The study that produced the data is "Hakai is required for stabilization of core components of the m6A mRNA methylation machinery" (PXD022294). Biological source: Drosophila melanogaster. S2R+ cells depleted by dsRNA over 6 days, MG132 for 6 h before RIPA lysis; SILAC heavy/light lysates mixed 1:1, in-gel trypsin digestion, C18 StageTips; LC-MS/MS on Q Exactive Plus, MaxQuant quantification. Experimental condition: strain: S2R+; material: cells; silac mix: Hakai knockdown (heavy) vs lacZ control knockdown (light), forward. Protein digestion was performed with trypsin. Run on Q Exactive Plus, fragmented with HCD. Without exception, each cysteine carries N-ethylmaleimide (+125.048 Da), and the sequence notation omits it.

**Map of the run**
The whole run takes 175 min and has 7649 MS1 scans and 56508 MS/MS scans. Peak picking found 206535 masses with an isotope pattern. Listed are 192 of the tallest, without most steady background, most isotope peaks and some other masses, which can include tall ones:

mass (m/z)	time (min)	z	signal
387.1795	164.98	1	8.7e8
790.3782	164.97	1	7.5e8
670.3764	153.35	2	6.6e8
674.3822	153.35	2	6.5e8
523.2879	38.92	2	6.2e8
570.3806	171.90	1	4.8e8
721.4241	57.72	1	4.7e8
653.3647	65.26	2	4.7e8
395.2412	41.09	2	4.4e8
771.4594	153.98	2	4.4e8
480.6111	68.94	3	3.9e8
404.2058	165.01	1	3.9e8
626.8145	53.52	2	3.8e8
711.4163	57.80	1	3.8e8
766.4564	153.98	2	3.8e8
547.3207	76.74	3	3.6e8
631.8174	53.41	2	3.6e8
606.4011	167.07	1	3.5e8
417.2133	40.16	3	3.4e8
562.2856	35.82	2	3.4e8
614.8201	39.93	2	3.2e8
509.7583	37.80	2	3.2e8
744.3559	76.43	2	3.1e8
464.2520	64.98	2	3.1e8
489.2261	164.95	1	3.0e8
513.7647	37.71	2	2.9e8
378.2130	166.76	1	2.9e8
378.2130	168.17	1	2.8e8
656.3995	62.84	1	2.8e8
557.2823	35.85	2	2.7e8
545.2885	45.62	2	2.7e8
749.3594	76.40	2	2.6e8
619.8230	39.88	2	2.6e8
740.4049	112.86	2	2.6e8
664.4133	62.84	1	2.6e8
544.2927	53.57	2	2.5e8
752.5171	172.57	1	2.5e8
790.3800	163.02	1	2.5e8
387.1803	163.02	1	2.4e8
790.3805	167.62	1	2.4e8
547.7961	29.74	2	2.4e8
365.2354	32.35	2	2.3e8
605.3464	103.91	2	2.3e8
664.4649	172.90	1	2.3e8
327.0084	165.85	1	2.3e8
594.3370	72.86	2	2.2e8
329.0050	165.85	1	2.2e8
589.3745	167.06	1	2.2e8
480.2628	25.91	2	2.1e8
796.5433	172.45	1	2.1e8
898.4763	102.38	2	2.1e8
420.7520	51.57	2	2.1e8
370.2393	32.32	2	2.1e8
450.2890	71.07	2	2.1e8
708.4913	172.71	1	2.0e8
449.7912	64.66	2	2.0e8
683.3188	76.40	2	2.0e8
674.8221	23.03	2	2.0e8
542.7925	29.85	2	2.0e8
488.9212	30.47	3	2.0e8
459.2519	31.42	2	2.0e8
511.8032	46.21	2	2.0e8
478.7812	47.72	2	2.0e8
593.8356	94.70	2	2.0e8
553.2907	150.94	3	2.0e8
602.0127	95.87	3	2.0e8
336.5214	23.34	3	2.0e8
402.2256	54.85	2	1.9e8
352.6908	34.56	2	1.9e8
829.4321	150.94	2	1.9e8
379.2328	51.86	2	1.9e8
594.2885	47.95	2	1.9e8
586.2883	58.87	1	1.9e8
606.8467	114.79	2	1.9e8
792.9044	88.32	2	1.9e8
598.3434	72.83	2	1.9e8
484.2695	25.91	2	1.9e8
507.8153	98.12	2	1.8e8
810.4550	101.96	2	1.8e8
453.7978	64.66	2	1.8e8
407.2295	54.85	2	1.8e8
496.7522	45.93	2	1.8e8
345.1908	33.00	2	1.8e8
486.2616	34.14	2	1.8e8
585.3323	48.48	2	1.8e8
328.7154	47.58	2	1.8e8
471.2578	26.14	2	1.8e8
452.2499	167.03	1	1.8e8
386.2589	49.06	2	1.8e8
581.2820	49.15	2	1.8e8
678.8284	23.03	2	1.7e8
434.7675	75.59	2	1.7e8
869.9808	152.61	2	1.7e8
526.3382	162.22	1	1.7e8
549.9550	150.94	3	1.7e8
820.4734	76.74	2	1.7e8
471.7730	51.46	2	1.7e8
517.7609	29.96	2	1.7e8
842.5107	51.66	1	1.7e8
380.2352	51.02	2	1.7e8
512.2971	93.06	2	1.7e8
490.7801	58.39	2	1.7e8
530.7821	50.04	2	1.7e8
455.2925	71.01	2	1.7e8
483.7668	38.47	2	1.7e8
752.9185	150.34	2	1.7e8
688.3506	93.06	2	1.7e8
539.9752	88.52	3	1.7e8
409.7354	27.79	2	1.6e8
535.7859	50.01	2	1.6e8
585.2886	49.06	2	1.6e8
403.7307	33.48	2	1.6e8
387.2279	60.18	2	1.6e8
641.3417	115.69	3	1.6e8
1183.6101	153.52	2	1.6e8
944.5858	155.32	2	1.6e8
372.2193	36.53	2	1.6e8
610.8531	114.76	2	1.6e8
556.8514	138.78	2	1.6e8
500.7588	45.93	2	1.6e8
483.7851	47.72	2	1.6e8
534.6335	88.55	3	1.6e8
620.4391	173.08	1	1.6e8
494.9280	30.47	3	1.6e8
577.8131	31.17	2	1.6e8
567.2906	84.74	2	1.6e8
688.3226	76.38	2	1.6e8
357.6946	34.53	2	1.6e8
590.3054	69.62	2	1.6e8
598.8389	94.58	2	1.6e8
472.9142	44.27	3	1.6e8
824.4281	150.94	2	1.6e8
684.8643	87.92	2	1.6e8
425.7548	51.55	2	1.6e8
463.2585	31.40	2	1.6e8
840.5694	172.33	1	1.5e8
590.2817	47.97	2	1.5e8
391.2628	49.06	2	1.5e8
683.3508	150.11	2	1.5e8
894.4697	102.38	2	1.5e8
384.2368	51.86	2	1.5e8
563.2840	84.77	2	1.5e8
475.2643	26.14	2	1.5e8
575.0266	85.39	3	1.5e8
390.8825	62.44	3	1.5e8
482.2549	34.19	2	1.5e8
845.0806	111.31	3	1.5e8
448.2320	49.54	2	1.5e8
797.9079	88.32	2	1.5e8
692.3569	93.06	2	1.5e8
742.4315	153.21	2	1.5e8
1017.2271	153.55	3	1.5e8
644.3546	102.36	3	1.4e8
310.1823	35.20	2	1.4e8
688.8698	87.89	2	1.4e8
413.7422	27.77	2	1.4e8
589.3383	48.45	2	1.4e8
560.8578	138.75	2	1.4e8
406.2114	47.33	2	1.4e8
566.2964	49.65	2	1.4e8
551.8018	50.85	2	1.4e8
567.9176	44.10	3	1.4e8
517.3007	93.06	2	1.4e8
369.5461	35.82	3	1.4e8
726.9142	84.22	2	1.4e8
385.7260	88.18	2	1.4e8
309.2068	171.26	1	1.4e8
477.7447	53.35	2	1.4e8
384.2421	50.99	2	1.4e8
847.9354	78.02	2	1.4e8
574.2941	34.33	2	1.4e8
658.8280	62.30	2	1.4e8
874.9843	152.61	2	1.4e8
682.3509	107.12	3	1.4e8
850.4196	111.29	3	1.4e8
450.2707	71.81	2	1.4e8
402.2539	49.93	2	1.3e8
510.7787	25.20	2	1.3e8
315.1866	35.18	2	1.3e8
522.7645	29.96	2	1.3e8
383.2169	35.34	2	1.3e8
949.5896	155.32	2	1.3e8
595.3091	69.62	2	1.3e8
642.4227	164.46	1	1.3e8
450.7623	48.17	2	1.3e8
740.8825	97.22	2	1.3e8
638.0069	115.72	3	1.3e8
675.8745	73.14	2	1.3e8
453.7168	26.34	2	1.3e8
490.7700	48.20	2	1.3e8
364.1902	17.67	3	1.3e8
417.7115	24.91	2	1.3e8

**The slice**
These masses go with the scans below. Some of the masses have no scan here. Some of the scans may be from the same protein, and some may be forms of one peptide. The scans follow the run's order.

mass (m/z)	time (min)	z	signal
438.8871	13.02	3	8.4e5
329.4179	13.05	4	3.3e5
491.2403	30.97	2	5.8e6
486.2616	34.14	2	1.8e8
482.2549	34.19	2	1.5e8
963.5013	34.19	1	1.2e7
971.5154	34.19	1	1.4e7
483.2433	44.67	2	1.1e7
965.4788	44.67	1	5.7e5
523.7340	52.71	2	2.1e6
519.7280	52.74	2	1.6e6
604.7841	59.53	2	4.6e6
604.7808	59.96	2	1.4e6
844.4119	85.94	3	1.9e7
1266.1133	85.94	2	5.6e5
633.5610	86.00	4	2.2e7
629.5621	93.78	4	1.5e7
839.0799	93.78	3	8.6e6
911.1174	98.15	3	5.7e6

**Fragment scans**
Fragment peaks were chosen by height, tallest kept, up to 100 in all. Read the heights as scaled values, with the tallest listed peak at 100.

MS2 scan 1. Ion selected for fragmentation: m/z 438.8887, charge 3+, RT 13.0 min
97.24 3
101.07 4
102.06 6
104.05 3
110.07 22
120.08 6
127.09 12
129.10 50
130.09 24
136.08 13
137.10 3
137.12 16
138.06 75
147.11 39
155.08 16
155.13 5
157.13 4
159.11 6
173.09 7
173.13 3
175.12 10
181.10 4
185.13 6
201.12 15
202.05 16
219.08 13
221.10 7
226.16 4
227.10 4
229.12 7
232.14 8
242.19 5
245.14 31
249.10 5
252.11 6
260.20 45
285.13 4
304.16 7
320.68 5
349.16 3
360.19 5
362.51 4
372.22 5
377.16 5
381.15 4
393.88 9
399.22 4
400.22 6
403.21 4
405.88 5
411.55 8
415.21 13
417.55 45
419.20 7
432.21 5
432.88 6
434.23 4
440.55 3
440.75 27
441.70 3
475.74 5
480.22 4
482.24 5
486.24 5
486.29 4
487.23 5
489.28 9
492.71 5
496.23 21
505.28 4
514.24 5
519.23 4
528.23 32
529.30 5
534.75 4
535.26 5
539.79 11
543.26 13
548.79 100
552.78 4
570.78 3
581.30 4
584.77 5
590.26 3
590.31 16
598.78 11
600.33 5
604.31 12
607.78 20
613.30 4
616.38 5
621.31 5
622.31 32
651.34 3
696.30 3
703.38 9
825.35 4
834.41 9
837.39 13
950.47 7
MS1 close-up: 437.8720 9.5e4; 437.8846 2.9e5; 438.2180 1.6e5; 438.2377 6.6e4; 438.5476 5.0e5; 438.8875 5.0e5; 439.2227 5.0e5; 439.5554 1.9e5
Likeliest peptide: AM[Oxidation]SEHRTPEIK
Posterior probability: 99%
From: Stress-induced-phosphoprotein 1 (Stip1, Q9VPN5)
Ions assigned:
| m/z | ion |
|---|---|
| 102.06 | imm(E) |
| 104.05 | imm(M) |
| 110.07 | imm(H) |
| 129.10 | y1-H2O+ |
| 130.09 | y1-NH3+ |
| 147.11 | y1+ |
| 155.08 | b2-CH4SO+ |
| 219.08 | b2+ |
| 242.19 | y2-H2O+ |
| 260.20 | y2+ |
| 372.22 | y6++ |
| 415.21 | y10+++ |
| 417.55 | prec-CH4SO+++ |
| 432.88 | prec-H2O+++ |
| 440.75 | y7++ |
| 486.29 | y4+ |
| 505.28 | y8++ |
| 519.23 | b9-H2O++ |
| 528.23 | b9++ |
| 539.79 | y9-H2O++ |
| 548.79 | y9++ |
| 584.77 | b10++ |
| 590.31 | y10-CH4SO++ |
| 613.30 | y10-H2O++ |
| 622.31 | y10++ |

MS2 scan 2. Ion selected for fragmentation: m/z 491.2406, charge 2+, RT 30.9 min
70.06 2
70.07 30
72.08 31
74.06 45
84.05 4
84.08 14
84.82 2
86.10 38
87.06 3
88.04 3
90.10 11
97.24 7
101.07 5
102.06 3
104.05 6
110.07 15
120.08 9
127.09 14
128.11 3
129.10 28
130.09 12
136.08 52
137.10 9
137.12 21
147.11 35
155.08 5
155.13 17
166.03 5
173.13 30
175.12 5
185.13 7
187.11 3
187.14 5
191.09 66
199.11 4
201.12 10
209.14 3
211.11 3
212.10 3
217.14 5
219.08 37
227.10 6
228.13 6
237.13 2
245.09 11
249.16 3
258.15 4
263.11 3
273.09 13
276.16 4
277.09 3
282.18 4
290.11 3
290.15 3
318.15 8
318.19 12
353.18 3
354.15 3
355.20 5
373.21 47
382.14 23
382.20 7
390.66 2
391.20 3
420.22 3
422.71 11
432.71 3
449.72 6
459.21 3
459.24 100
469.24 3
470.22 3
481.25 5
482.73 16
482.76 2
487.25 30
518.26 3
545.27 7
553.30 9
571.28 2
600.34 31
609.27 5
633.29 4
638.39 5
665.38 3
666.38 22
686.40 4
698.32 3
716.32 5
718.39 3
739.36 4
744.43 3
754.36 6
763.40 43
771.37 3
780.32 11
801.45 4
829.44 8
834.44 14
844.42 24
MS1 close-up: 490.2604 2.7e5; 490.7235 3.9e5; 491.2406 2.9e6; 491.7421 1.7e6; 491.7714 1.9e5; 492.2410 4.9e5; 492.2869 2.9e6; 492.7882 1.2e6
Likeliest peptide: M[Oxidation]AYINPEK
Posterior probability: 99%
From: Stress-induced-phosphoprotein 1 (Stip1, Q9VPN5)
Ions assigned:
| m/z | ion |
|---|---|
| 70.07 | imm(P) |
| 84.05 | imm(E-H2O) |
| 84.08 | imm(K-NH3) |
| 86.10 | imm(L/I) |
| 87.06 | imm(N) |
| 102.06 | imm(E) |
| 104.05 | imm(M) |
| 129.10 | y1-H2O+ |
| 130.09 | y1-NH3+ |
| 136.08 | imm(Y) |
| 147.11 | y1+ |
| 155.08 | b2-CH4SO+ |
| 191.09 | a2+ |
| 199.11 | int PE-CO |
| 212.10 | int NP |
| 219.08 | b2+ |
| 227.10 | int PE |
| 228.13 | int IN |
| 258.15 | y2-H2O+ |
| 276.16 | y2+ |
| 318.15 | b3-CH4SO+ |
| 354.15 | a3+ |
| 355.20 | y3-H2O+ |
| 373.21 | y3+ |
| 382.14 | b3+ |
| 382.20 | y6++ |
| 391.20 | int YIN |
| 459.24 | prec-CH4SO++ |
| 469.24 | y4-H2O+ |
| 470.22 | y4-NH3+ |
| 482.73 | prec-NH3++ |
| 487.25 | y4+ |
| 545.27 | b5-CH4SO+ |
| 600.34 | y5+ |
| 609.27 | b5+ |
| 763.40 | y6+ |
| 771.37 | b7-CH4SO+ |
| 834.44 | y7+ |

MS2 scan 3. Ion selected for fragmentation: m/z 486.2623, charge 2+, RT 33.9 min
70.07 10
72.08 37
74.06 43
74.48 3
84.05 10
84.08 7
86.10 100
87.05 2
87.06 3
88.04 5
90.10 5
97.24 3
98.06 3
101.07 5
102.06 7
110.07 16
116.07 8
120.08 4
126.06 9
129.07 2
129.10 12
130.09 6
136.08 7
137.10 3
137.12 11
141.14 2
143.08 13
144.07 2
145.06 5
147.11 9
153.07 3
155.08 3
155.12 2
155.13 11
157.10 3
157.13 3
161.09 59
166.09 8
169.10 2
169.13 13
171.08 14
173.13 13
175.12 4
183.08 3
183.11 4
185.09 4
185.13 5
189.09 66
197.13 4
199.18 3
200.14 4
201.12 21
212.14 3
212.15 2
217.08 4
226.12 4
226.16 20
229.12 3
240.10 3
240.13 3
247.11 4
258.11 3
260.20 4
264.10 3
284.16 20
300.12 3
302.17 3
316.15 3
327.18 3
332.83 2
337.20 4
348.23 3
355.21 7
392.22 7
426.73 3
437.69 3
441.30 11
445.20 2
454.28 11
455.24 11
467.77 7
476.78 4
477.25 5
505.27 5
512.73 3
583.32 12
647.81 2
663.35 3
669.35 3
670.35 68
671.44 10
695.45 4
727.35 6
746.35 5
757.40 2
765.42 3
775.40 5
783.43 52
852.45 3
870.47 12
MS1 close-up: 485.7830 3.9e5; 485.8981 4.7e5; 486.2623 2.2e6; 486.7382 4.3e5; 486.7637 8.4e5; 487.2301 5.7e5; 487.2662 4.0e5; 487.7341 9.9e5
Likeliest peptide: TSLSEVEAK[Label:13C(6)15N(2)]
Posterior probability: 99%
From: Stress-induced-phosphoprotein 1 (Stip1, Q9VPN5)
Ions assigned:
| m/z | ion |
|---|---|
| 72.08 | imm(V) |
| 74.06 | a1+ |
| 84.05 | imm(E-H2O) |
| 86.10 | imm(L/I) |
| 102.06 | imm(E) |
| 137.12 | y1-H2O+ |
| 155.13 | y1+ |
| 161.09 | a2+ |
| 171.08 | b2-H2O+ |
| 173.13 | int SL-CO |
| 183.11 | int SL-H2O |
| 189.09 | b2+ |
| 201.12 | int SL |
| 217.08 | int SE |
| 226.16 | y2+ |
| 229.12 | int EV |
| 284.16 | b3-H2O+ |
| 302.17 | b3+ |
| 316.15 | int SEV |
| 337.20 | y3-H2O+ |
| 355.21 | y3+ |
| 392.22 | y7++ |
| 426.73 | y8-H2O++ |
| 445.20 | int SEVE |
| 454.28 | y4+ |
| 477.25 | prec-H2O++ |
| 583.32 | y5+ |
| 670.35 | y6+ |
| 765.42 | y7-H2O+ |
| 783.43 | y7+ |
| 852.45 | y8-H2O+ |
| 870.47 | y8+ |

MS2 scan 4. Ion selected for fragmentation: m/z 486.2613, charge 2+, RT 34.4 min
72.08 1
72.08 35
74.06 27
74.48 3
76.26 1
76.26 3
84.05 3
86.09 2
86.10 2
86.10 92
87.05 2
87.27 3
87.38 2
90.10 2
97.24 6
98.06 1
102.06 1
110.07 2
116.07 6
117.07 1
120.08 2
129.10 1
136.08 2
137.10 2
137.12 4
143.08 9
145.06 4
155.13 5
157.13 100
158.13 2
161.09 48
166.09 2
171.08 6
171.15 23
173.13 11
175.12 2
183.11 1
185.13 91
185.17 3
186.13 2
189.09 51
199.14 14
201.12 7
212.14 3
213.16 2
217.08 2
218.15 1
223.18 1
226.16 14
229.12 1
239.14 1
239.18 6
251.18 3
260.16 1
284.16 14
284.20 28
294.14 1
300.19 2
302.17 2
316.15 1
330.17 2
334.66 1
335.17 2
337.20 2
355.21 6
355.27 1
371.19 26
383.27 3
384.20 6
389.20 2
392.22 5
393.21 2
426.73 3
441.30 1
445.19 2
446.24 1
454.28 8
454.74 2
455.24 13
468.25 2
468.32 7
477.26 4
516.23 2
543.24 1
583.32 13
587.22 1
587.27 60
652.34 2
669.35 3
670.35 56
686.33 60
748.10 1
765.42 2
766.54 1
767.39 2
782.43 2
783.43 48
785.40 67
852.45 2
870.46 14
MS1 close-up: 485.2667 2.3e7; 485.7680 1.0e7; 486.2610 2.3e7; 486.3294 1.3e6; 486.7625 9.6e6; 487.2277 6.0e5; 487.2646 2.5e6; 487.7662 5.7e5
The same precursor as scan 3 and at about the same time. Recurring here: that scan's y2+, y3+, y4+, y5+, y6+, y7+, y7++ and y8+.
Likeliest peptide: TSLSEVEAK[Label:13C(6)15N(2)]
Posterior probability: 99%
From: Stress-induced-phosphoprotein 1 (Stip1, Q9VPN5)
Ions assigned:
| m/z | ion |
|---|---|
| 72.08 | imm(V) |
| 74.06 | a1+ |
| 84.05 | imm(E-H2O) |
| 86.10 | imm(L/I) |
| 102.06 | imm(E) |
| 137.12 | y1-H2O+ |
| 155.13 | y1+ |
| 161.09 | a2+ |
| 171.08 | b2-H2O+ |
| 173.13 | int SL-CO |
| 183.11 | int SL-H2O |
| 189.09 | b2+ |
| 201.12 | int SL |
| 217.08 | int SE |
| 226.16 | y2+ |
| 229.12 | int EV |
| 284.16 | b3-H2O+ |
| 302.17 | b3+ |
| 316.15 | int SEV |
| 330.17 | int LSE |
| 337.20 | y3-H2O+ |
| 355.21 | y3+ |
| 371.19 | b4-H2O+ |
| 389.20 | b4+ |
| 392.22 | y7++ |
| 426.73 | y8-H2O++ |
| 445.19 | int SEVE |
| 454.28 | y4+ |
| 477.26 | prec-H2O++ |
| 583.32 | y5+ |
| 652.34 | y6-H2O+ |
| 670.35 | y6+ |
| 765.42 | y7-H2O+ |
| 783.43 | y7+ |
| 852.45 | y8-H2O+ |
| 870.46 | y8+ |

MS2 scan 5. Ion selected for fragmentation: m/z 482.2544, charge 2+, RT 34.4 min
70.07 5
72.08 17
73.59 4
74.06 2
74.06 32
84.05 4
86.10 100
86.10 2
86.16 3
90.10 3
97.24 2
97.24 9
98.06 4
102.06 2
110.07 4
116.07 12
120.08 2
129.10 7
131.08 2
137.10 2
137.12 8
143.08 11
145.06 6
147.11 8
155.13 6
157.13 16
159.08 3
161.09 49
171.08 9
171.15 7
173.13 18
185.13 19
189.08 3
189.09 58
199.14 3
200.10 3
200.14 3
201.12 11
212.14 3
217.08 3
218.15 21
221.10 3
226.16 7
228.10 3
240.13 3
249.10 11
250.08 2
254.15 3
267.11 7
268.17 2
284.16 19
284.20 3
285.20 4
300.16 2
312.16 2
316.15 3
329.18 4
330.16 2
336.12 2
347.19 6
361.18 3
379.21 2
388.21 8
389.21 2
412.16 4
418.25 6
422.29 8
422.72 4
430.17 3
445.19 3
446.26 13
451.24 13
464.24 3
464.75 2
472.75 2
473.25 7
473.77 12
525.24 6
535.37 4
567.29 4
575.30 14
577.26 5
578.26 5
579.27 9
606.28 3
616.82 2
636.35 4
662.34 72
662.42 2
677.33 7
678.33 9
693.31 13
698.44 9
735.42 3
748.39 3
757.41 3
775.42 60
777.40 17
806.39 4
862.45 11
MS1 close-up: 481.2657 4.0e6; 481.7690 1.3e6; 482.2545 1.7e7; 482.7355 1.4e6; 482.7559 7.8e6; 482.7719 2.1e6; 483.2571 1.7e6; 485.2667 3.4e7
Against scan 4, the neutral mass is about 8.01 Da lighter. Recurring here: scan 4's b2+ and b4+. Shifted by that mass: that scan's y1+ to 147.11, y2+ to 218.15, y3+ to 347.19, y4+ to 446.26, y5+ to 575.30.
Likeliest peptide: TSLSEVEAK
Posterior probability: 99%
From: Stress-induced-phosphoprotein 1 (Stip1, Q9VPN5)
Ions assigned:
| m/z | ion |
|---|---|
| 72.08 | imm(V) |
| 74.06 | a1+ |
| 84.05 | imm(E-H2O) |
| 86.10 | imm(L/I) |
| 102.06 | imm(E) |
| 129.10 | y1-H2O+ |
| 147.11 | y1+ |
| 161.09 | a2+ |
| 171.08 | b2-H2O+ |
| 189.09 | b2+ |
| 200.14 | y2-H2O+ |
| 201.12 | y2-NH3+ |
| 217.08 | int SE |
| 218.15 | y2+ |
| 284.16 | b3-H2O+ |
| 300.16 | int VEA |
| 316.15 | int SEV |
| 329.18 | y3-H2O+ |
| 330.16 | y3-NH3+ |
| 347.19 | y3+ |
| 379.21 | y7-H2O++ |
| 388.21 | y7++ |
| 389.21 | b4+ |
| 422.72 | y8-H2O++ |
| 445.19 | int SEVE |
| 446.26 | y4+ |
| 473.25 | prec-H2O++ |
| 575.30 | y5+ |
| 662.34 | y6+ |
| 757.41 | y7-H2O+ |
| 775.42 | y7+ |
| 862.45 | y8+ |

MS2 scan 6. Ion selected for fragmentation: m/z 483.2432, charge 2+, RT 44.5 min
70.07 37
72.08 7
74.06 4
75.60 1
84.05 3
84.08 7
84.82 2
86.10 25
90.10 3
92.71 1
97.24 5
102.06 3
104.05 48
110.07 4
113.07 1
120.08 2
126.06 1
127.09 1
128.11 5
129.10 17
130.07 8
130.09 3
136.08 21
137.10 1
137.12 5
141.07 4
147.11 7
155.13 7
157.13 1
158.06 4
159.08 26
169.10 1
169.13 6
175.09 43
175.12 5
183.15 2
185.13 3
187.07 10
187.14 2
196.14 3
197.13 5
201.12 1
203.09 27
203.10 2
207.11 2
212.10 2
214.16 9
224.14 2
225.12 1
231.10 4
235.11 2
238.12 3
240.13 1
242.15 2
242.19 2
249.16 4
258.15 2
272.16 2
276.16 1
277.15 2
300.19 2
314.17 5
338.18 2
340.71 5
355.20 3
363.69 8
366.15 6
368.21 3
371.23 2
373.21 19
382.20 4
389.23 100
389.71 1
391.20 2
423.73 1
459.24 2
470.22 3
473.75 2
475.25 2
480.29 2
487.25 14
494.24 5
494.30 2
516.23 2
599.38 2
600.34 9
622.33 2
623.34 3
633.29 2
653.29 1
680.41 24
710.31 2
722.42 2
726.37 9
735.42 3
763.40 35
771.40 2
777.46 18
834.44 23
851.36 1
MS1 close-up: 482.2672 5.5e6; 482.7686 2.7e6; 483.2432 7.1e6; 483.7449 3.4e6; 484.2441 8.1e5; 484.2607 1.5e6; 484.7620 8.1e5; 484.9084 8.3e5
Relative to scan 2, the neutral mass is about 15.99 Da lighter. The peaks in common include that scan's y1+, y2+, y3+, y4+, y5+, y6+, y6++ and y7+. Moved by the same mass: that scan's b2+ to 203.09, b3+ to 366.15.
Likeliest peptide: MAYINPEK
Posterior probability: 99%
From: Stress-induced-phosphoprotein 1 (Stip1, Q9VPN5)
Ions assigned:
| m/z | ion |
|---|---|
| 70.07 | imm(P) |
| 84.05 | imm(E-H2O) |
| 84.08 | imm(K-NH3) |
| 86.10 | imm(L/I) |
| 102.06 | imm(E) |
| 104.05 | imm(M) |
| 129.10 | y1-H2O+ |
| 130.09 | y1-NH3+ |
| 136.08 | imm(Y) |
| 147.11 | y1+ |
| 175.09 | a2+ |
| 203.09 | b2+ |
| 207.11 | int AY-CO |
| 212.10 | int NP |
| 235.11 | int AY |
| 249.16 | int YI-CO |
| 258.15 | y2-H2O+ |
| 276.16 | y2+ |
| 277.15 | int YI |
| 355.20 | y3-H2O+ |
| 366.15 | b3+ |
| 373.21 | y3+ |
| 382.20 | y6++ |
| 391.20 | int YIN |
| 470.22 | y4-NH3+ |
| 487.25 | y4+ |
| 600.34 | y5+ |
| 763.40 | y6+ |
| 834.44 | y7+ |

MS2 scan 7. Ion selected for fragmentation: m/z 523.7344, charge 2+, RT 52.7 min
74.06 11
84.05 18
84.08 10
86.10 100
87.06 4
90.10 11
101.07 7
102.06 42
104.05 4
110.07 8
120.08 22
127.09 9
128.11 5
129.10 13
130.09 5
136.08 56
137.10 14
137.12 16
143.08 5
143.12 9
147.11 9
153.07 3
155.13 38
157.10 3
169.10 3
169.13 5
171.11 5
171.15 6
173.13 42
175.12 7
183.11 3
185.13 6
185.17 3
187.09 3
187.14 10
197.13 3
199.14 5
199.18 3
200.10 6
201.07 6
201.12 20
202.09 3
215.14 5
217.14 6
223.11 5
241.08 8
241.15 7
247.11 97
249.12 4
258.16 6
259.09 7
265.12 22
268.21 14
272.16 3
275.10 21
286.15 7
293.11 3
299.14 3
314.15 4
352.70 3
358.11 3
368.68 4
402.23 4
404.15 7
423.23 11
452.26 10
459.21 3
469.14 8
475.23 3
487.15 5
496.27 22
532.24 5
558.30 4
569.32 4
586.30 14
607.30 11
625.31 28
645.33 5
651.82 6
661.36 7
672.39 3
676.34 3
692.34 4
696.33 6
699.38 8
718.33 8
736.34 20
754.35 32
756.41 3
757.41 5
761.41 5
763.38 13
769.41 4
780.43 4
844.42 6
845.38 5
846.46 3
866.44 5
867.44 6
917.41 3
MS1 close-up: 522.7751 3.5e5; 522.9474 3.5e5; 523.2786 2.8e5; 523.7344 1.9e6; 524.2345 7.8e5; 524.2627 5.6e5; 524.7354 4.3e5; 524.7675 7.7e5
Likeliest peptide: EYEECIK[Label:13C(6)15N(2)]
Posterior probability: 99%
From: Stress-induced-phosphoprotein 1 (Stip1, Q9VPN5)
Ions assigned:
| m/z | ion |
|---|---|
| 84.05 | imm(E-H2O) |
| 86.10 | imm(L/I) |
| 102.06 | a1+ |
| 136.08 | imm(Y) |
| 137.12 | y1-H2O+ |
| 155.13 | y1+ |
| 265.12 | a2+ |
| 268.21 | y2+ |
| 275.10 | b2-H2O+ |
| 293.11 | b2+ |
| 368.68 | y5-H2O++ |
| 404.15 | b3-H2O+ |
| 459.21 | y6++ |
| 469.14 | int EEC-H2O |
| 487.15 | int EEC |
| 496.27 | y3+ |
| 607.30 | y4-H2O+ |
| 625.31 | y4+ |
| 736.34 | y5-H2O+ |
| 754.35 | y5+ |
| 917.41 | y6+ |

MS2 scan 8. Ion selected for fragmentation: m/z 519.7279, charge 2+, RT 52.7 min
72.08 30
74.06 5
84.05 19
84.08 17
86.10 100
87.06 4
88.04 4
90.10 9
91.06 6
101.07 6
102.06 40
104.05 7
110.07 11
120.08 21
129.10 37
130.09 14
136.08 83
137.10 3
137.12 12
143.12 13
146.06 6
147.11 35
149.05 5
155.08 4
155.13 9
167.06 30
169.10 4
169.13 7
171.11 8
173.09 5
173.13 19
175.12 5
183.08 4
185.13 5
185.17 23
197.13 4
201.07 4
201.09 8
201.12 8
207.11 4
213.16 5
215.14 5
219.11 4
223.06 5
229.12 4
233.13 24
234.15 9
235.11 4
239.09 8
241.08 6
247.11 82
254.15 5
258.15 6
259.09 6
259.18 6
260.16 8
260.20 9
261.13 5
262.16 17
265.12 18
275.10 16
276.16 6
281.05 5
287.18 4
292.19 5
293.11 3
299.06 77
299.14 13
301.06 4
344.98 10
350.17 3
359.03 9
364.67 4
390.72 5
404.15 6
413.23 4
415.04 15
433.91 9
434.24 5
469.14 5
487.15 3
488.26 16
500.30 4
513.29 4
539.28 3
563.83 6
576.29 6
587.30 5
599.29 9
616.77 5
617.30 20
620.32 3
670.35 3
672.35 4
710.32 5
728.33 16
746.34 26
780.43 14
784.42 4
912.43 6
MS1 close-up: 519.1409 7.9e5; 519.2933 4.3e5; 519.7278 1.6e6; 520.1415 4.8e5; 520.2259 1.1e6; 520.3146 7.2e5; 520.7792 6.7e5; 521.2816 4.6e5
Relative to scan 7, the neutral mass is about 8.01 Da lighter. Shared peaks include that scan's b2+. Shifted by that mass: scan 7's y1+ to 147.11, y2+ to 260.20, y3+ to 488.26, y4+ to 617.30, y5+ to 746.34.
Likeliest peptide: EYEECIK
Posterior probability: 85%
From: Stress-induced-phosphoprotein 1 (Stip1, Q9VPN5)
Ions assigned:
| m/z | ion |
|---|---|
| 84.05 | imm(E-H2O) |
| 84.08 | imm(K-NH3) |
| 86.10 | imm(L/I) |
| 102.06 | a1+ |
| 129.10 | y1-H2O+ |
| 130.09 | y1-NH3+ |
| 136.08 | imm(Y) |
| 147.11 | y1+ |
| 260.20 | y2+ |
| 265.12 | a2+ |
| 275.10 | b2-H2O+ |
| 293.11 | b2+ |
| 364.67 | y5-H2O++ |
| 404.15 | b3-H2O+ |
| 469.14 | int EEC-H2O |
| 487.15 | int EEC |
| 488.26 | y3+ |
| 599.29 | y4-H2O+ |
| 617.30 | y4+ |
| 728.33 | y5-H2O+ |
| 746.34 | y5+ |

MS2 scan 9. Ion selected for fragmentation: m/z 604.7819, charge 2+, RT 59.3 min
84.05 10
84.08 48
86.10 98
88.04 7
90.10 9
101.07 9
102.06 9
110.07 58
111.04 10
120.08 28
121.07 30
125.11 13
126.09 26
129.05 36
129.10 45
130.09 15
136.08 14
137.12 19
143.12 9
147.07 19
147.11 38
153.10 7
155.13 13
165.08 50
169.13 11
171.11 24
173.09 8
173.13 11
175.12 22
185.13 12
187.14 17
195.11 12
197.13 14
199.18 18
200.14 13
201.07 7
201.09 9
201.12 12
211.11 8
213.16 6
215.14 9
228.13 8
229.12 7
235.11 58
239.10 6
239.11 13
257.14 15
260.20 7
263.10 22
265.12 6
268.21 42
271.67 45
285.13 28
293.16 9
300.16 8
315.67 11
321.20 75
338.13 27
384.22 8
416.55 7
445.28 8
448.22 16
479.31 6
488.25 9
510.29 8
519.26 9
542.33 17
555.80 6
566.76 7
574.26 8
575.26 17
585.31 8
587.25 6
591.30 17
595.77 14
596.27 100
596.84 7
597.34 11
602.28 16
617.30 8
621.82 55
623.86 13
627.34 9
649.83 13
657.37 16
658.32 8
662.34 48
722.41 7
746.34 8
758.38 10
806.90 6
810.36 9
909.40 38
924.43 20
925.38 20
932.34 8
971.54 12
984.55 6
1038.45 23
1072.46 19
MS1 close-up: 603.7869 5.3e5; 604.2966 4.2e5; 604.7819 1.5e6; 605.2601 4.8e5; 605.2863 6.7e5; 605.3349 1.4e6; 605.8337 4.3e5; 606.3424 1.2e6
Against scan 8, the neutral mass is about 170.11 Da heavier. The peaks in common include that scan's y1+, y2+, y3+, y4+ and y5+.
Likeliest peptide: [Acetyl]-KEYEECIK
Posterior probability: 75%
From: Stress-induced-phosphoprotein 1 (Stip1, Q9VPN5), if the peptide is right
Ions assigned:
| m/z | ion |
|---|---|
| 84.05 | imm(E-H2O) |
| 84.08 | imm(K-NH3) |
| 86.10 | imm(L/I) |
| 102.06 | imm(E) |
| 129.10 | y1-H2O+ |
| 130.09 | y1-NH3+ |
| 136.08 | imm(Y) |
| 143.12 | a1+ |
| 147.11 | y1+ |
| 171.11 | b1+ |
| 260.20 | y2+ |
| 300.16 | b2+ |
| 488.25 | y3+ |
| 574.26 | b4-H2O+ |
| 595.77 | prec-H2O++ |
| 596.27 | prec-NH3++ |
| 617.30 | y4+ |
| 746.34 | y5+ |
| 909.40 | y6+ |
| 932.34 | b6-NH3+ |
| 1038.45 | y7+ |

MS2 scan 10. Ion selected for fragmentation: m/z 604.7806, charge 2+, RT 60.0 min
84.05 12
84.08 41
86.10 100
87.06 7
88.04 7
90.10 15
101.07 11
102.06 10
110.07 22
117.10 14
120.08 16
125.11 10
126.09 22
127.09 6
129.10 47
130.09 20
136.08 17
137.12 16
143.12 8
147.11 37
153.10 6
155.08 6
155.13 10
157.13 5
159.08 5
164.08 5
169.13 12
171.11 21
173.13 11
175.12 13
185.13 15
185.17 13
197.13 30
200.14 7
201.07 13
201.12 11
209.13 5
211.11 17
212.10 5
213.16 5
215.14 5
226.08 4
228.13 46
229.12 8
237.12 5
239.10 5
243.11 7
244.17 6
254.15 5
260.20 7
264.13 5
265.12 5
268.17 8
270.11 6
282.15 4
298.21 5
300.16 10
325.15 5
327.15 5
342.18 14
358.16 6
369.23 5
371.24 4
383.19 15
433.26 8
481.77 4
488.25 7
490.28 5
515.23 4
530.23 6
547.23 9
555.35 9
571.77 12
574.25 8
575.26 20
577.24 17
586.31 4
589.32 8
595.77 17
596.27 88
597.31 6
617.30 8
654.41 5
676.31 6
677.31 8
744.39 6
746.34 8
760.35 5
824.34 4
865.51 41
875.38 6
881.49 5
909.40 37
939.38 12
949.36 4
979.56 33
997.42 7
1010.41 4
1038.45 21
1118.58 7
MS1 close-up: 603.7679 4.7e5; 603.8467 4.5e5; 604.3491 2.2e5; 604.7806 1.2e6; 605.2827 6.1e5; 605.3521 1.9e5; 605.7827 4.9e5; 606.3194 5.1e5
Compared with scan 8, the neutral mass is about 170.11 Da heavier. Recurring here: scan 8's y1+, y2+, y3+, y4+ and y5+.
Likeliest peptide: [Acetyl]-KEYEECIK
Posterior probability: 90%
From: Stress-induced-phosphoprotein 1 (Stip1, Q9VPN5)
Ions assigned:
| m/z | ion |
|---|---|
| 84.05 | imm(E-H2O) |
| 84.08 | imm(K-NH3) |
| 86.10 | imm(L/I) |
| 102.06 | imm(E) |
| 129.10 | y1-H2O+ |
| 130.09 | y1-NH3+ |
| 136.08 | imm(Y) |
| 143.12 | a1+ |
| 147.11 | y1+ |
| 171.11 | b1+ |
| 260.20 | y2+ |
| 282.15 | b2-H2O+ |
| 300.16 | b2+ |
| 488.25 | y3+ |
| 574.25 | b4-H2O+ |
| 595.77 | prec-H2O++ |
| 596.27 | prec-NH3++ |
| 617.30 | y4+ |
| 746.34 | y5+ |
| 909.40 | y6+ |
| 949.36 | b6+ |
| 1038.45 | y7+ |

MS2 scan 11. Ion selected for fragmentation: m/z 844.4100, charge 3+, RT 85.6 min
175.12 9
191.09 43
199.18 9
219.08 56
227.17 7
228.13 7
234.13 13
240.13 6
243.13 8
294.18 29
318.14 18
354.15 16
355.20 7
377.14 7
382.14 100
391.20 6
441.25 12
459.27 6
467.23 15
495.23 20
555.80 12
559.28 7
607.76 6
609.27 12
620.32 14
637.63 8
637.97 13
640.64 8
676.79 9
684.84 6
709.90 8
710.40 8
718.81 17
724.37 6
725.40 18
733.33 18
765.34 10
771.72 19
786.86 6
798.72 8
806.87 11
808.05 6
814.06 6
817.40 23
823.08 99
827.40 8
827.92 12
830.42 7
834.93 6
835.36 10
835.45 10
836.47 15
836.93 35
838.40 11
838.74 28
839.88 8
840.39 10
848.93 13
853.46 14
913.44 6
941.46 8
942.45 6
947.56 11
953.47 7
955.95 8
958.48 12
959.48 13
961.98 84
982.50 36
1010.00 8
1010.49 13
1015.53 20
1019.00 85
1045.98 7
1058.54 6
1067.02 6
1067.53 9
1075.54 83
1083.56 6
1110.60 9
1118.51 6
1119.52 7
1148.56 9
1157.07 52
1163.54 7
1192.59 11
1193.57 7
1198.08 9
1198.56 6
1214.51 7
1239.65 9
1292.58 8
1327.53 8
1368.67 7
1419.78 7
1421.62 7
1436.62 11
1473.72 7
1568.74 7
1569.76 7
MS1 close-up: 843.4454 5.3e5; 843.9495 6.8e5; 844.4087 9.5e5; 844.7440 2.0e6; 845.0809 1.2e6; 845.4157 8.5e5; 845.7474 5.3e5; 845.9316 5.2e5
Compared with scan 2, this peptide measures about 1549.74 Da heavier. Shared peaks include that scan's b2+, b3+ and b5+. Shifted by that mass, divided by the ion's charge: scan 2's y6++ to 1157.07 (y19++ here).
Likeliest peptide: M[Oxidation]AYINPEKAEEEKEQGNLFFK
Posterior probability: 99%
From: Stress-induced-phosphoprotein 1 (Stip1, Q9VPN5)
Ions assigned:
| m/z | ion |
|---|---|
| 191.09 | a2+ |
| 219.08 | b2+ |
| 228.13 | int IN |
| 294.18 | y2+ |
| 318.14 | b3-CH4SO+ |
| 354.15 | a3+ |
| 355.20 | int PEK |
| 382.14 | b3+ |
| 391.20 | int YIN |
| 441.25 | y3+ |
| 467.23 | a4+ |
| 495.23 | b4+ |
| 555.80 | y9++ |
| 609.27 | b5+ |
| 620.32 | y10++ |
| 684.84 | y11++ |
| 725.40 | y6+ |
| 771.72 | y19+++ |
| 823.08 | prec-CH4SO+++ |
| 835.36 | b7+ |
| 838.40 | prec-H2O+++ |
| 838.74 | prec-NH3+++ |
| 839.88 | b14++ |
| 840.39 | b14++ M+1 |
| 848.93 | y14++ |
| 853.46 | y7+ |
| 953.47 | y16-NH3++ |
| 961.98 | y16++ |
| 982.50 | y8+ |
| 1010.00 | y17-H2O++ |
| 1010.49 | y17-NH3++ |
| 1019.00 | y17++ |
| 1045.98 | b18++ |
| 1067.02 | y18-NH3++ |
| 1075.54 | y18++ |
| 1110.60 | y9+ |
| 1119.52 | b19++ |
| 1148.56 | y19-NH3++ |
| 1157.07 | y19++ |
| 1163.54 | b10+ |
| 1192.59 | y20++ |
| 1239.65 | y10+ |
| 1292.58 | b11+ |
| 1368.67 | y11+ |
| 1421.62 | b12+ |

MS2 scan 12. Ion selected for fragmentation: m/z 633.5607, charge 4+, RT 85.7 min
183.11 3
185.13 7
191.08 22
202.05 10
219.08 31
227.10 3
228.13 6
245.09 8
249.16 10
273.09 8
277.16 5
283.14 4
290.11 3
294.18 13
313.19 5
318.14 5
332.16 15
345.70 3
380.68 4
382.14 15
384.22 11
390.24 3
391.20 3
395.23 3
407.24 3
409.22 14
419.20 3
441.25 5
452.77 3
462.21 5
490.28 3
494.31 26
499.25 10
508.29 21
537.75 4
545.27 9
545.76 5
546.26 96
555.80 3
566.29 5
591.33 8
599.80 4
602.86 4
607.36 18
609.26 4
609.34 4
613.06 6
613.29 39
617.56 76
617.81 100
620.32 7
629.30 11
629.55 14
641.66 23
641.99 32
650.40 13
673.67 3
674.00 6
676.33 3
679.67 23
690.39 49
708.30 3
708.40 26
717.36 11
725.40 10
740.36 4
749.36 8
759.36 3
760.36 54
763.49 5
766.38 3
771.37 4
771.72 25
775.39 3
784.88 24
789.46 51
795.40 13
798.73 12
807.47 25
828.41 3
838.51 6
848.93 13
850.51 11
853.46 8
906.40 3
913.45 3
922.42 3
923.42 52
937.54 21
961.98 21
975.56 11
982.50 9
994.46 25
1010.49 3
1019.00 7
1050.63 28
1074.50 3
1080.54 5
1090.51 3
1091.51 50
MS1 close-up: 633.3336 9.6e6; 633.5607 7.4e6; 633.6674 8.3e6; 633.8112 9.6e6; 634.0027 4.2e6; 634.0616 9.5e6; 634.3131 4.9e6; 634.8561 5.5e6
Same neutral mass as scan 11, at another charge and at about the same time. Recurring here: scan 11's y7+, y8+, y9++, y10++, y14++, y16++, y17++ and y19+++.
Likeliest peptide: M[Oxidation]AYINPEKAEEEKEQGNLFFK
Posterior probability: 99%
From: Stress-induced-phosphoprotein 1 (Stip1, Q9VPN5)
Ions assigned:
| m/z | ion |
|---|---|
| 191.08 | a2+ |
| 219.08 | b2+ |
| 277.16 | y2-NH3+ |
| 294.18 | y2+ |
| 318.14 | b3-CH4SO+ |
| 382.14 | b3+ |
| 391.20 | int YIN |
| 441.25 | y3+ |
| 545.27 | b5-CH4SO+ |
| 555.80 | y9++ |
| 566.29 | y14+++ |
| 609.26 | b5+ |
| 617.56 | prec-CH4SO++++ |
| 617.81 | prec-CH4SO++++ M+1 |
| 620.32 | y10++ |
| 629.30 | prec-NH3++++ |
| 629.55 | prec-NH3++++ M+1 |
| 641.66 | y16+++ |
| 641.99 | y16+++ M+1 |
| 676.33 | y11-NH3++ |
| 679.67 | y17+++ |
| 717.36 | y18+++ |
| 725.40 | y6+ |
| 740.36 | y12-H2O++ |
| 749.36 | y12++ |
| 771.37 | b7-CH4SO+ |
| 771.72 | y19+++ |
| 784.88 | y13++ |
| 795.40 | y20+++ |
| 848.93 | y14++ |
| 853.46 | y7+ |
| 913.45 | y15++ |
| 923.42 | b16-H2O++ |
| 961.98 | y16++ |
| 982.50 | y8+ |
| 1010.49 | y17-NH3++ |
| 1019.00 | y17++ |

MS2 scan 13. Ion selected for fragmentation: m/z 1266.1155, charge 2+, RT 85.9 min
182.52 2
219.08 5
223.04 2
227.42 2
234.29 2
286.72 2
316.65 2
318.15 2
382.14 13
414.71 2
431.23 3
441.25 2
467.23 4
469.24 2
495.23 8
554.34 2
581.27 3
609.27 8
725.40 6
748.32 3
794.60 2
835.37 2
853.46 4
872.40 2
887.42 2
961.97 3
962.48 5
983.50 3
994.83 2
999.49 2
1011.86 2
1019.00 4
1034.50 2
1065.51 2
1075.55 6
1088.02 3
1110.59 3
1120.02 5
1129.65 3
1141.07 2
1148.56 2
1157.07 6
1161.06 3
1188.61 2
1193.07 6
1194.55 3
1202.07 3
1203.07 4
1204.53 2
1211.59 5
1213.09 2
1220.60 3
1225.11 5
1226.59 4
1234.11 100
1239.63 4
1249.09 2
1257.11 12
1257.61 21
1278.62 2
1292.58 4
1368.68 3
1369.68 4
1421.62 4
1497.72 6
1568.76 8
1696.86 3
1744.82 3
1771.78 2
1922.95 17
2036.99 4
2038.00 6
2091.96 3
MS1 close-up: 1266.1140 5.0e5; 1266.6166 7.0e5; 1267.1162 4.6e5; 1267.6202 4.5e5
The same neutral mass as scan 12, in a different charge state and at about the same time. Recurring here: scan 12's b2+, b3+, b5+, y3+, y6+, y7+, y16++ and y17++.
Likeliest peptide: M[Oxidation]AYINPEKAEEEKEQGNLFFK
Posterior probability: 99%
From: Stress-induced-phosphoprotein 1 (Stip1, Q9VPN5)
Ions assigned:
| m/z | ion |
|---|---|
| 219.08 | b2+ |
| 318.15 | b3-CH4SO+ |
| 382.14 | b3+ |
| 431.23 | b4-CH4SO+ |
| 441.25 | y3+ |
| 467.23 | a4+ |
| 469.24 | int NPEK |
| 495.23 | b4+ |
| 554.34 | y4+ |
| 581.27 | a5+ |
| 609.27 | b5+ |
| 725.40 | y6+ |
| 835.37 | b7+ |
| 853.46 | y7+ |
| 961.97 | y16++ |
| 962.48 | y16++ M+1 |
| 1019.00 | y17++ |
| 1034.50 | b9+ |
| 1075.55 | y18++ |
| 1110.59 | y9+ |
| 1148.56 | y19-NH3++ |
| 1157.07 | y19++ |
| 1193.07 | b20++ |
| 1234.11 | prec-CH4SO++ |
| 1239.63 | y10+ |
| 1257.11 | prec-H2O++ |
| 1257.61 | prec-H2O++ M+1 |
| 1292.58 | b11+ |
| 1368.68 | y11+ |
| 1369.68 | y11+ M+1 |
| 1421.62 | b12+ |
| 1497.72 | y12+ |
| 1568.76 | y13+ |
| 1696.86 | y14+ |
| 1922.95 | y16+ |
| 2036.99 | y17+ |
| 2038.00 | y17+ M+1 |

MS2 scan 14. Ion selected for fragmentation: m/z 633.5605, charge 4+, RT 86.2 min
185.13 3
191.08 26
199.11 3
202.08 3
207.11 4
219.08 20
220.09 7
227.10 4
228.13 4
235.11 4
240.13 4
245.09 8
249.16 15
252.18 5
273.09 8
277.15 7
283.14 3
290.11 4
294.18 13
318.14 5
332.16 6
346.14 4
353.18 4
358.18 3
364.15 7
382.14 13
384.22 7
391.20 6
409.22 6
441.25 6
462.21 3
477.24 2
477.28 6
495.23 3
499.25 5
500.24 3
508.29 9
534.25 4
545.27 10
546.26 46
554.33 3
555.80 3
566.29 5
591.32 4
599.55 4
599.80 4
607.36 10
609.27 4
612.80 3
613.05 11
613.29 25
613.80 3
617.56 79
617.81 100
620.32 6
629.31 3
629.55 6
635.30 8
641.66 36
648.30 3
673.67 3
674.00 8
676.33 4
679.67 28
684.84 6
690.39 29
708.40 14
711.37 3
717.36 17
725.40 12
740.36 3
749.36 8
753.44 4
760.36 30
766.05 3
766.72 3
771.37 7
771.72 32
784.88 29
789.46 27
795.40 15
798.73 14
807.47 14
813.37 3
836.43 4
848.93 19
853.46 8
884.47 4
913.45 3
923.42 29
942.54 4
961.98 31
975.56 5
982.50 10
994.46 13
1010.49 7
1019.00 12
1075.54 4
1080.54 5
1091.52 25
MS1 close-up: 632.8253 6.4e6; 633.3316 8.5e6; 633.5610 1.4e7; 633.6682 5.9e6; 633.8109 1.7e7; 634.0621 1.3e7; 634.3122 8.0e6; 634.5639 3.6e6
The same precursor as scan 12 and at about the same time. Recurring here: scan 12's y15++, y16++, y16+++, y17++, y17+++, y18+++, y19+++ and y20+++.
Likeliest peptide: M[Oxidation]AYINPEKAEEEKEQGNLFFK
Posterior probability: 99%
From: Stress-induced-phosphoprotein 1 (Stip1, Q9VPN5)
Ions assigned:
| m/z | ion |
|---|---|
| 191.08 | a2+ |
| 219.08 | b2+ |
| 277.15 | y2-NH3+ |
| 294.18 | y2+ |
| 318.14 | b3-CH4SO+ |
| 382.14 | b3+ |
| 391.20 | int YIN |
| 441.25 | y3+ |
| 495.23 | b4+ |
| 545.27 | b5-CH4SO+ |
| 554.33 | y4+ |
| 555.80 | y9++ |
| 566.29 | y14+++ |
| 609.27 | b5+ |
| 617.56 | prec-CH4SO++++ |
| 617.81 | prec-CH4SO++++ M+1 |
| 620.32 | y10++ |
| 629.31 | prec-NH3++++ |
| 629.55 | prec-NH3++++ M+1 |
| 641.66 | y16+++ |
| 676.33 | y11-NH3++ |
| 679.67 | y17+++ |
| 684.84 | y11++ |
| 717.36 | y18+++ |
| 725.40 | y6+ |
| 740.36 | y12-H2O++ |
| 749.36 | y12++ |
| 771.37 | b7-CH4SO+ |
| 771.72 | y19+++ |
| 784.88 | y13++ |
| 795.40 | y20+++ |
| 836.43 | y7-NH3+ |
| 848.93 | y14++ |
| 853.46 | y7+ |
| 913.45 | y15++ |
| 923.42 | b16-H2O++ |
| 961.98 | y16++ |
| 982.50 | y8+ |
| 1010.49 | y17-NH3++ |
| 1019.00 | y17++ |
| 1075.54 | y18++ |

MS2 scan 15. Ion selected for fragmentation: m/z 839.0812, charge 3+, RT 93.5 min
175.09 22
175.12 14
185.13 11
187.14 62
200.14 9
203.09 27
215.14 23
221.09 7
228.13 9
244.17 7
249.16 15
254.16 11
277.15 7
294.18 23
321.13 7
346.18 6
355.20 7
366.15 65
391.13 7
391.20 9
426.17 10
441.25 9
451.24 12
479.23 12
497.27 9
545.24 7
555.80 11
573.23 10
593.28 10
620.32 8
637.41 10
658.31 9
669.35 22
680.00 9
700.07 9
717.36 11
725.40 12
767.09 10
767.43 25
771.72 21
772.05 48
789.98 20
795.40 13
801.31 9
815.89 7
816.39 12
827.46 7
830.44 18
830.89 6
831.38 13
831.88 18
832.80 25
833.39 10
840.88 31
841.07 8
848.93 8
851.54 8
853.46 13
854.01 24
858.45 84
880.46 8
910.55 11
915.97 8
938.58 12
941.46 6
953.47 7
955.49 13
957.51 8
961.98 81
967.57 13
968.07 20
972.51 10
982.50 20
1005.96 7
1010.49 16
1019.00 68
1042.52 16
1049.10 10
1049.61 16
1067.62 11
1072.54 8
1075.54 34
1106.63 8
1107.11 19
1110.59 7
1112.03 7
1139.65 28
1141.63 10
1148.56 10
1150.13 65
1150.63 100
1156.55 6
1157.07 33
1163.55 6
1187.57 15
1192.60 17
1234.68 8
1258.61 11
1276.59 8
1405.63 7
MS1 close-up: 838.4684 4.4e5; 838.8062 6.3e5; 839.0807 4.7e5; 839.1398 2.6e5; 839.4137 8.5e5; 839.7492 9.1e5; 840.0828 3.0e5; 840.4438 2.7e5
Relative to scan 11, the neutral mass is about 15.99 Da lighter. Shared peaks include scan 11's y10++, y14++, y16++, y17++, y18++, y19++, y19+++ and y20++. Shifted by that mass: that scan's b3+ to 366.15, b4+ to 479.23, b5+ to 593.28, b11+ to 1276.59, b12+ to 1405.63.
Likeliest peptide: MAYINPEKAEEEKEQGNLFFK
Posterior probability: 99%
From: Stress-induced-phosphoprotein 1 (Stip1, Q9VPN5)
Ions assigned:
| m/z | ion |
|---|---|
| 175.09 | a2+ |
| 203.09 | b2+ |
| 277.15 | y2-NH3+ |
| 294.18 | y2+ |
| 355.20 | int PEK |
| 366.15 | b3+ |
| 391.20 | int YIN |
| 441.25 | y3+ |
| 451.24 | a4+ |
| 479.23 | b4+ |
| 555.80 | y9++ |
| 593.28 | b5+ |
| 620.32 | y10++ |
| 717.36 | y18+++ |
| 725.40 | y6+ |
| 771.72 | y19+++ |
| 772.05 | y19+++ M+1 |
| 795.40 | y20+++ |
| 831.88 | b14++ |
| 833.39 | prec-NH3+++ |
| 848.93 | y14++ |
| 853.46 | y7+ |
| 953.47 | y16-NH3++ |
| 961.98 | y16++ |
| 982.50 | y8+ |
| 1010.49 | y17-NH3++ |
| 1019.00 | y17++ |
| 1075.54 | y18++ |
| 1110.59 | y9+ |
| 1148.56 | y19-NH3++ |
| 1157.07 | y19++ |
| 1192.60 | y20++ |
| 1276.59 | b11+ |
| 1405.63 | b12+ |

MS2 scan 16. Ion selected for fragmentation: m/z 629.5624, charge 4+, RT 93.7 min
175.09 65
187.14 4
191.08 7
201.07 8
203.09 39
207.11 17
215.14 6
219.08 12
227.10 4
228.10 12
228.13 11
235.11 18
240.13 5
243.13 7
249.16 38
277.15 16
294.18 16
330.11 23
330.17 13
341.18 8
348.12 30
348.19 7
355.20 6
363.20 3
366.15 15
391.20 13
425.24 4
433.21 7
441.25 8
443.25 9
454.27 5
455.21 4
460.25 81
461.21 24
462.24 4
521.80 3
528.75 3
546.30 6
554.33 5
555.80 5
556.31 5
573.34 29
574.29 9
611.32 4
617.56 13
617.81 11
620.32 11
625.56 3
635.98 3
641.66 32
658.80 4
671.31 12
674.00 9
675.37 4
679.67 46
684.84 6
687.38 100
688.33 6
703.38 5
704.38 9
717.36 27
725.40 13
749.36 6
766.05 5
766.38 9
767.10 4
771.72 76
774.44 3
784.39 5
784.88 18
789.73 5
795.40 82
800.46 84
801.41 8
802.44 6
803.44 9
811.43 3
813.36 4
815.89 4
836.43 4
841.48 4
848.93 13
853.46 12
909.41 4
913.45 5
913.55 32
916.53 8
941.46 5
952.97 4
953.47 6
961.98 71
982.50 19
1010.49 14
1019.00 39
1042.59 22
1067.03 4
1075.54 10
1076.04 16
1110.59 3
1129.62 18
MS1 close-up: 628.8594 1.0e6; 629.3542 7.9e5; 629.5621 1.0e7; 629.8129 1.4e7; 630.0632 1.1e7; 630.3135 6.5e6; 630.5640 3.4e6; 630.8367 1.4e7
Same neutral mass as scan 15, at another charge and at about the same time. The peaks in common include that scan's y10++, y14++, y16++, y17++, y18++, y18+++, y19+++ and y20+++.
Likeliest peptide: MAYINPEKAEEEKEQGNLFFK
Posterior probability: 99%
From: Stress-induced-phosphoprotein 1 (Stip1, Q9VPN5)
Ions assigned:
| m/z | ion |
|---|---|
| 175.09 | a2+ |
| 203.09 | b2+ |
| 207.11 | int AY-CO |
| 227.10 | int PE |
| 228.13 | int IN |
| 235.11 | int AY |
| 277.15 | y2-NH3+ |
| 294.18 | y2+ |
| 348.19 | int AYI |
| 355.20 | int PEK |
| 363.20 | y6++ |
| 366.15 | b3+ |
| 391.20 | int YIN |
| 441.25 | y3+ |
| 462.24 | int AYIN |
| 554.33 | y4+ |
| 555.80 | y9++ |
| 611.32 | y10-H2O++ |
| 620.32 | y10++ |
| 641.66 | y16+++ |
| 679.67 | y17+++ |
| 684.84 | y11++ |
| 717.36 | y18+++ |
| 725.40 | y6+ |
| 749.36 | y12++ |
| 771.72 | y19+++ |
| 784.88 | y13++ |
| 795.40 | y20+++ |
| 836.43 | y7-NH3+ |
| 848.93 | y14++ |
| 853.46 | y7+ |
| 913.45 | y15++ |
| 952.97 | y16-H2O++ |
| 953.47 | y16-NH3++ |
| 961.98 | y16++ |
| 982.50 | y8+ |
| 1010.49 | y17-NH3++ |
| 1019.00 | y17++ |
| 1067.03 | y18-NH3++ |
| 1075.54 | y18++ |
| 1076.04 | y18++ M+1 |
| 1110.59 | y9+ |

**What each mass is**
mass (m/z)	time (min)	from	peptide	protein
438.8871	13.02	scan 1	AM[Oxidation]SEHRTPEIK	Stip1
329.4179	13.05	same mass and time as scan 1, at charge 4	AM[Oxidation]SEHRTPEIK	Stip1
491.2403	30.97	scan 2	M[Oxidation]AYINPEK	Stip1
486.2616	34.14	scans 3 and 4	TSLSEVEAK[Label:13C(6)15N(2)]	Stip1
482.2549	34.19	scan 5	TSLSEVEAK	Stip1
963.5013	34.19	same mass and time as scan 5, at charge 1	TSLSEVEAK	Stip1
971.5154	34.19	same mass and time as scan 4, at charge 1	TSLSEVEAK[Label:13C(6)15N(2)]	Stip1
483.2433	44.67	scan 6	MAYINPEK	Stip1
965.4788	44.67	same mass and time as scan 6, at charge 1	MAYINPEK	Stip1
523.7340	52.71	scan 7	EYEECIK[Label:13C(6)15N(2)]	Stip1
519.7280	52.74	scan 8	EYEECIK	Stip1
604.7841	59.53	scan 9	[Acetyl]-KEYEECIK (uncertain)	Stip1, if the peptide is right
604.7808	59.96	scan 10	[Acetyl]-KEYEECIK	Stip1
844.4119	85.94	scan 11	M[Oxidation]AYINPEKAEEEKEQGNLFFK	Stip1
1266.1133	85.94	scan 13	M[Oxidation]AYINPEKAEEEKEQGNLFFK	Stip1
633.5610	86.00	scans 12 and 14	M[Oxidation]AYINPEKAEEEKEQGNLFFK	Stip1
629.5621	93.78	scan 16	MAYINPEKAEEEKEQGNLFFK	Stip1
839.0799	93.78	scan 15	MAYINPEKAEEEKEQGNLFFK	Stip1
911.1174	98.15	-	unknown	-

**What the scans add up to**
- Scans 1, 2, 3, 4, 5, 6, 7, 8, 10, 11, 12, 13, 14, 15 and 16: 6 peptides of Stress-induced-phosphoprotein 1 (Stip1, Q9VPN5). These scans cover residues 223-230, 276-295 and 302-322 of its 490 residues. Scan 9 may belong here too.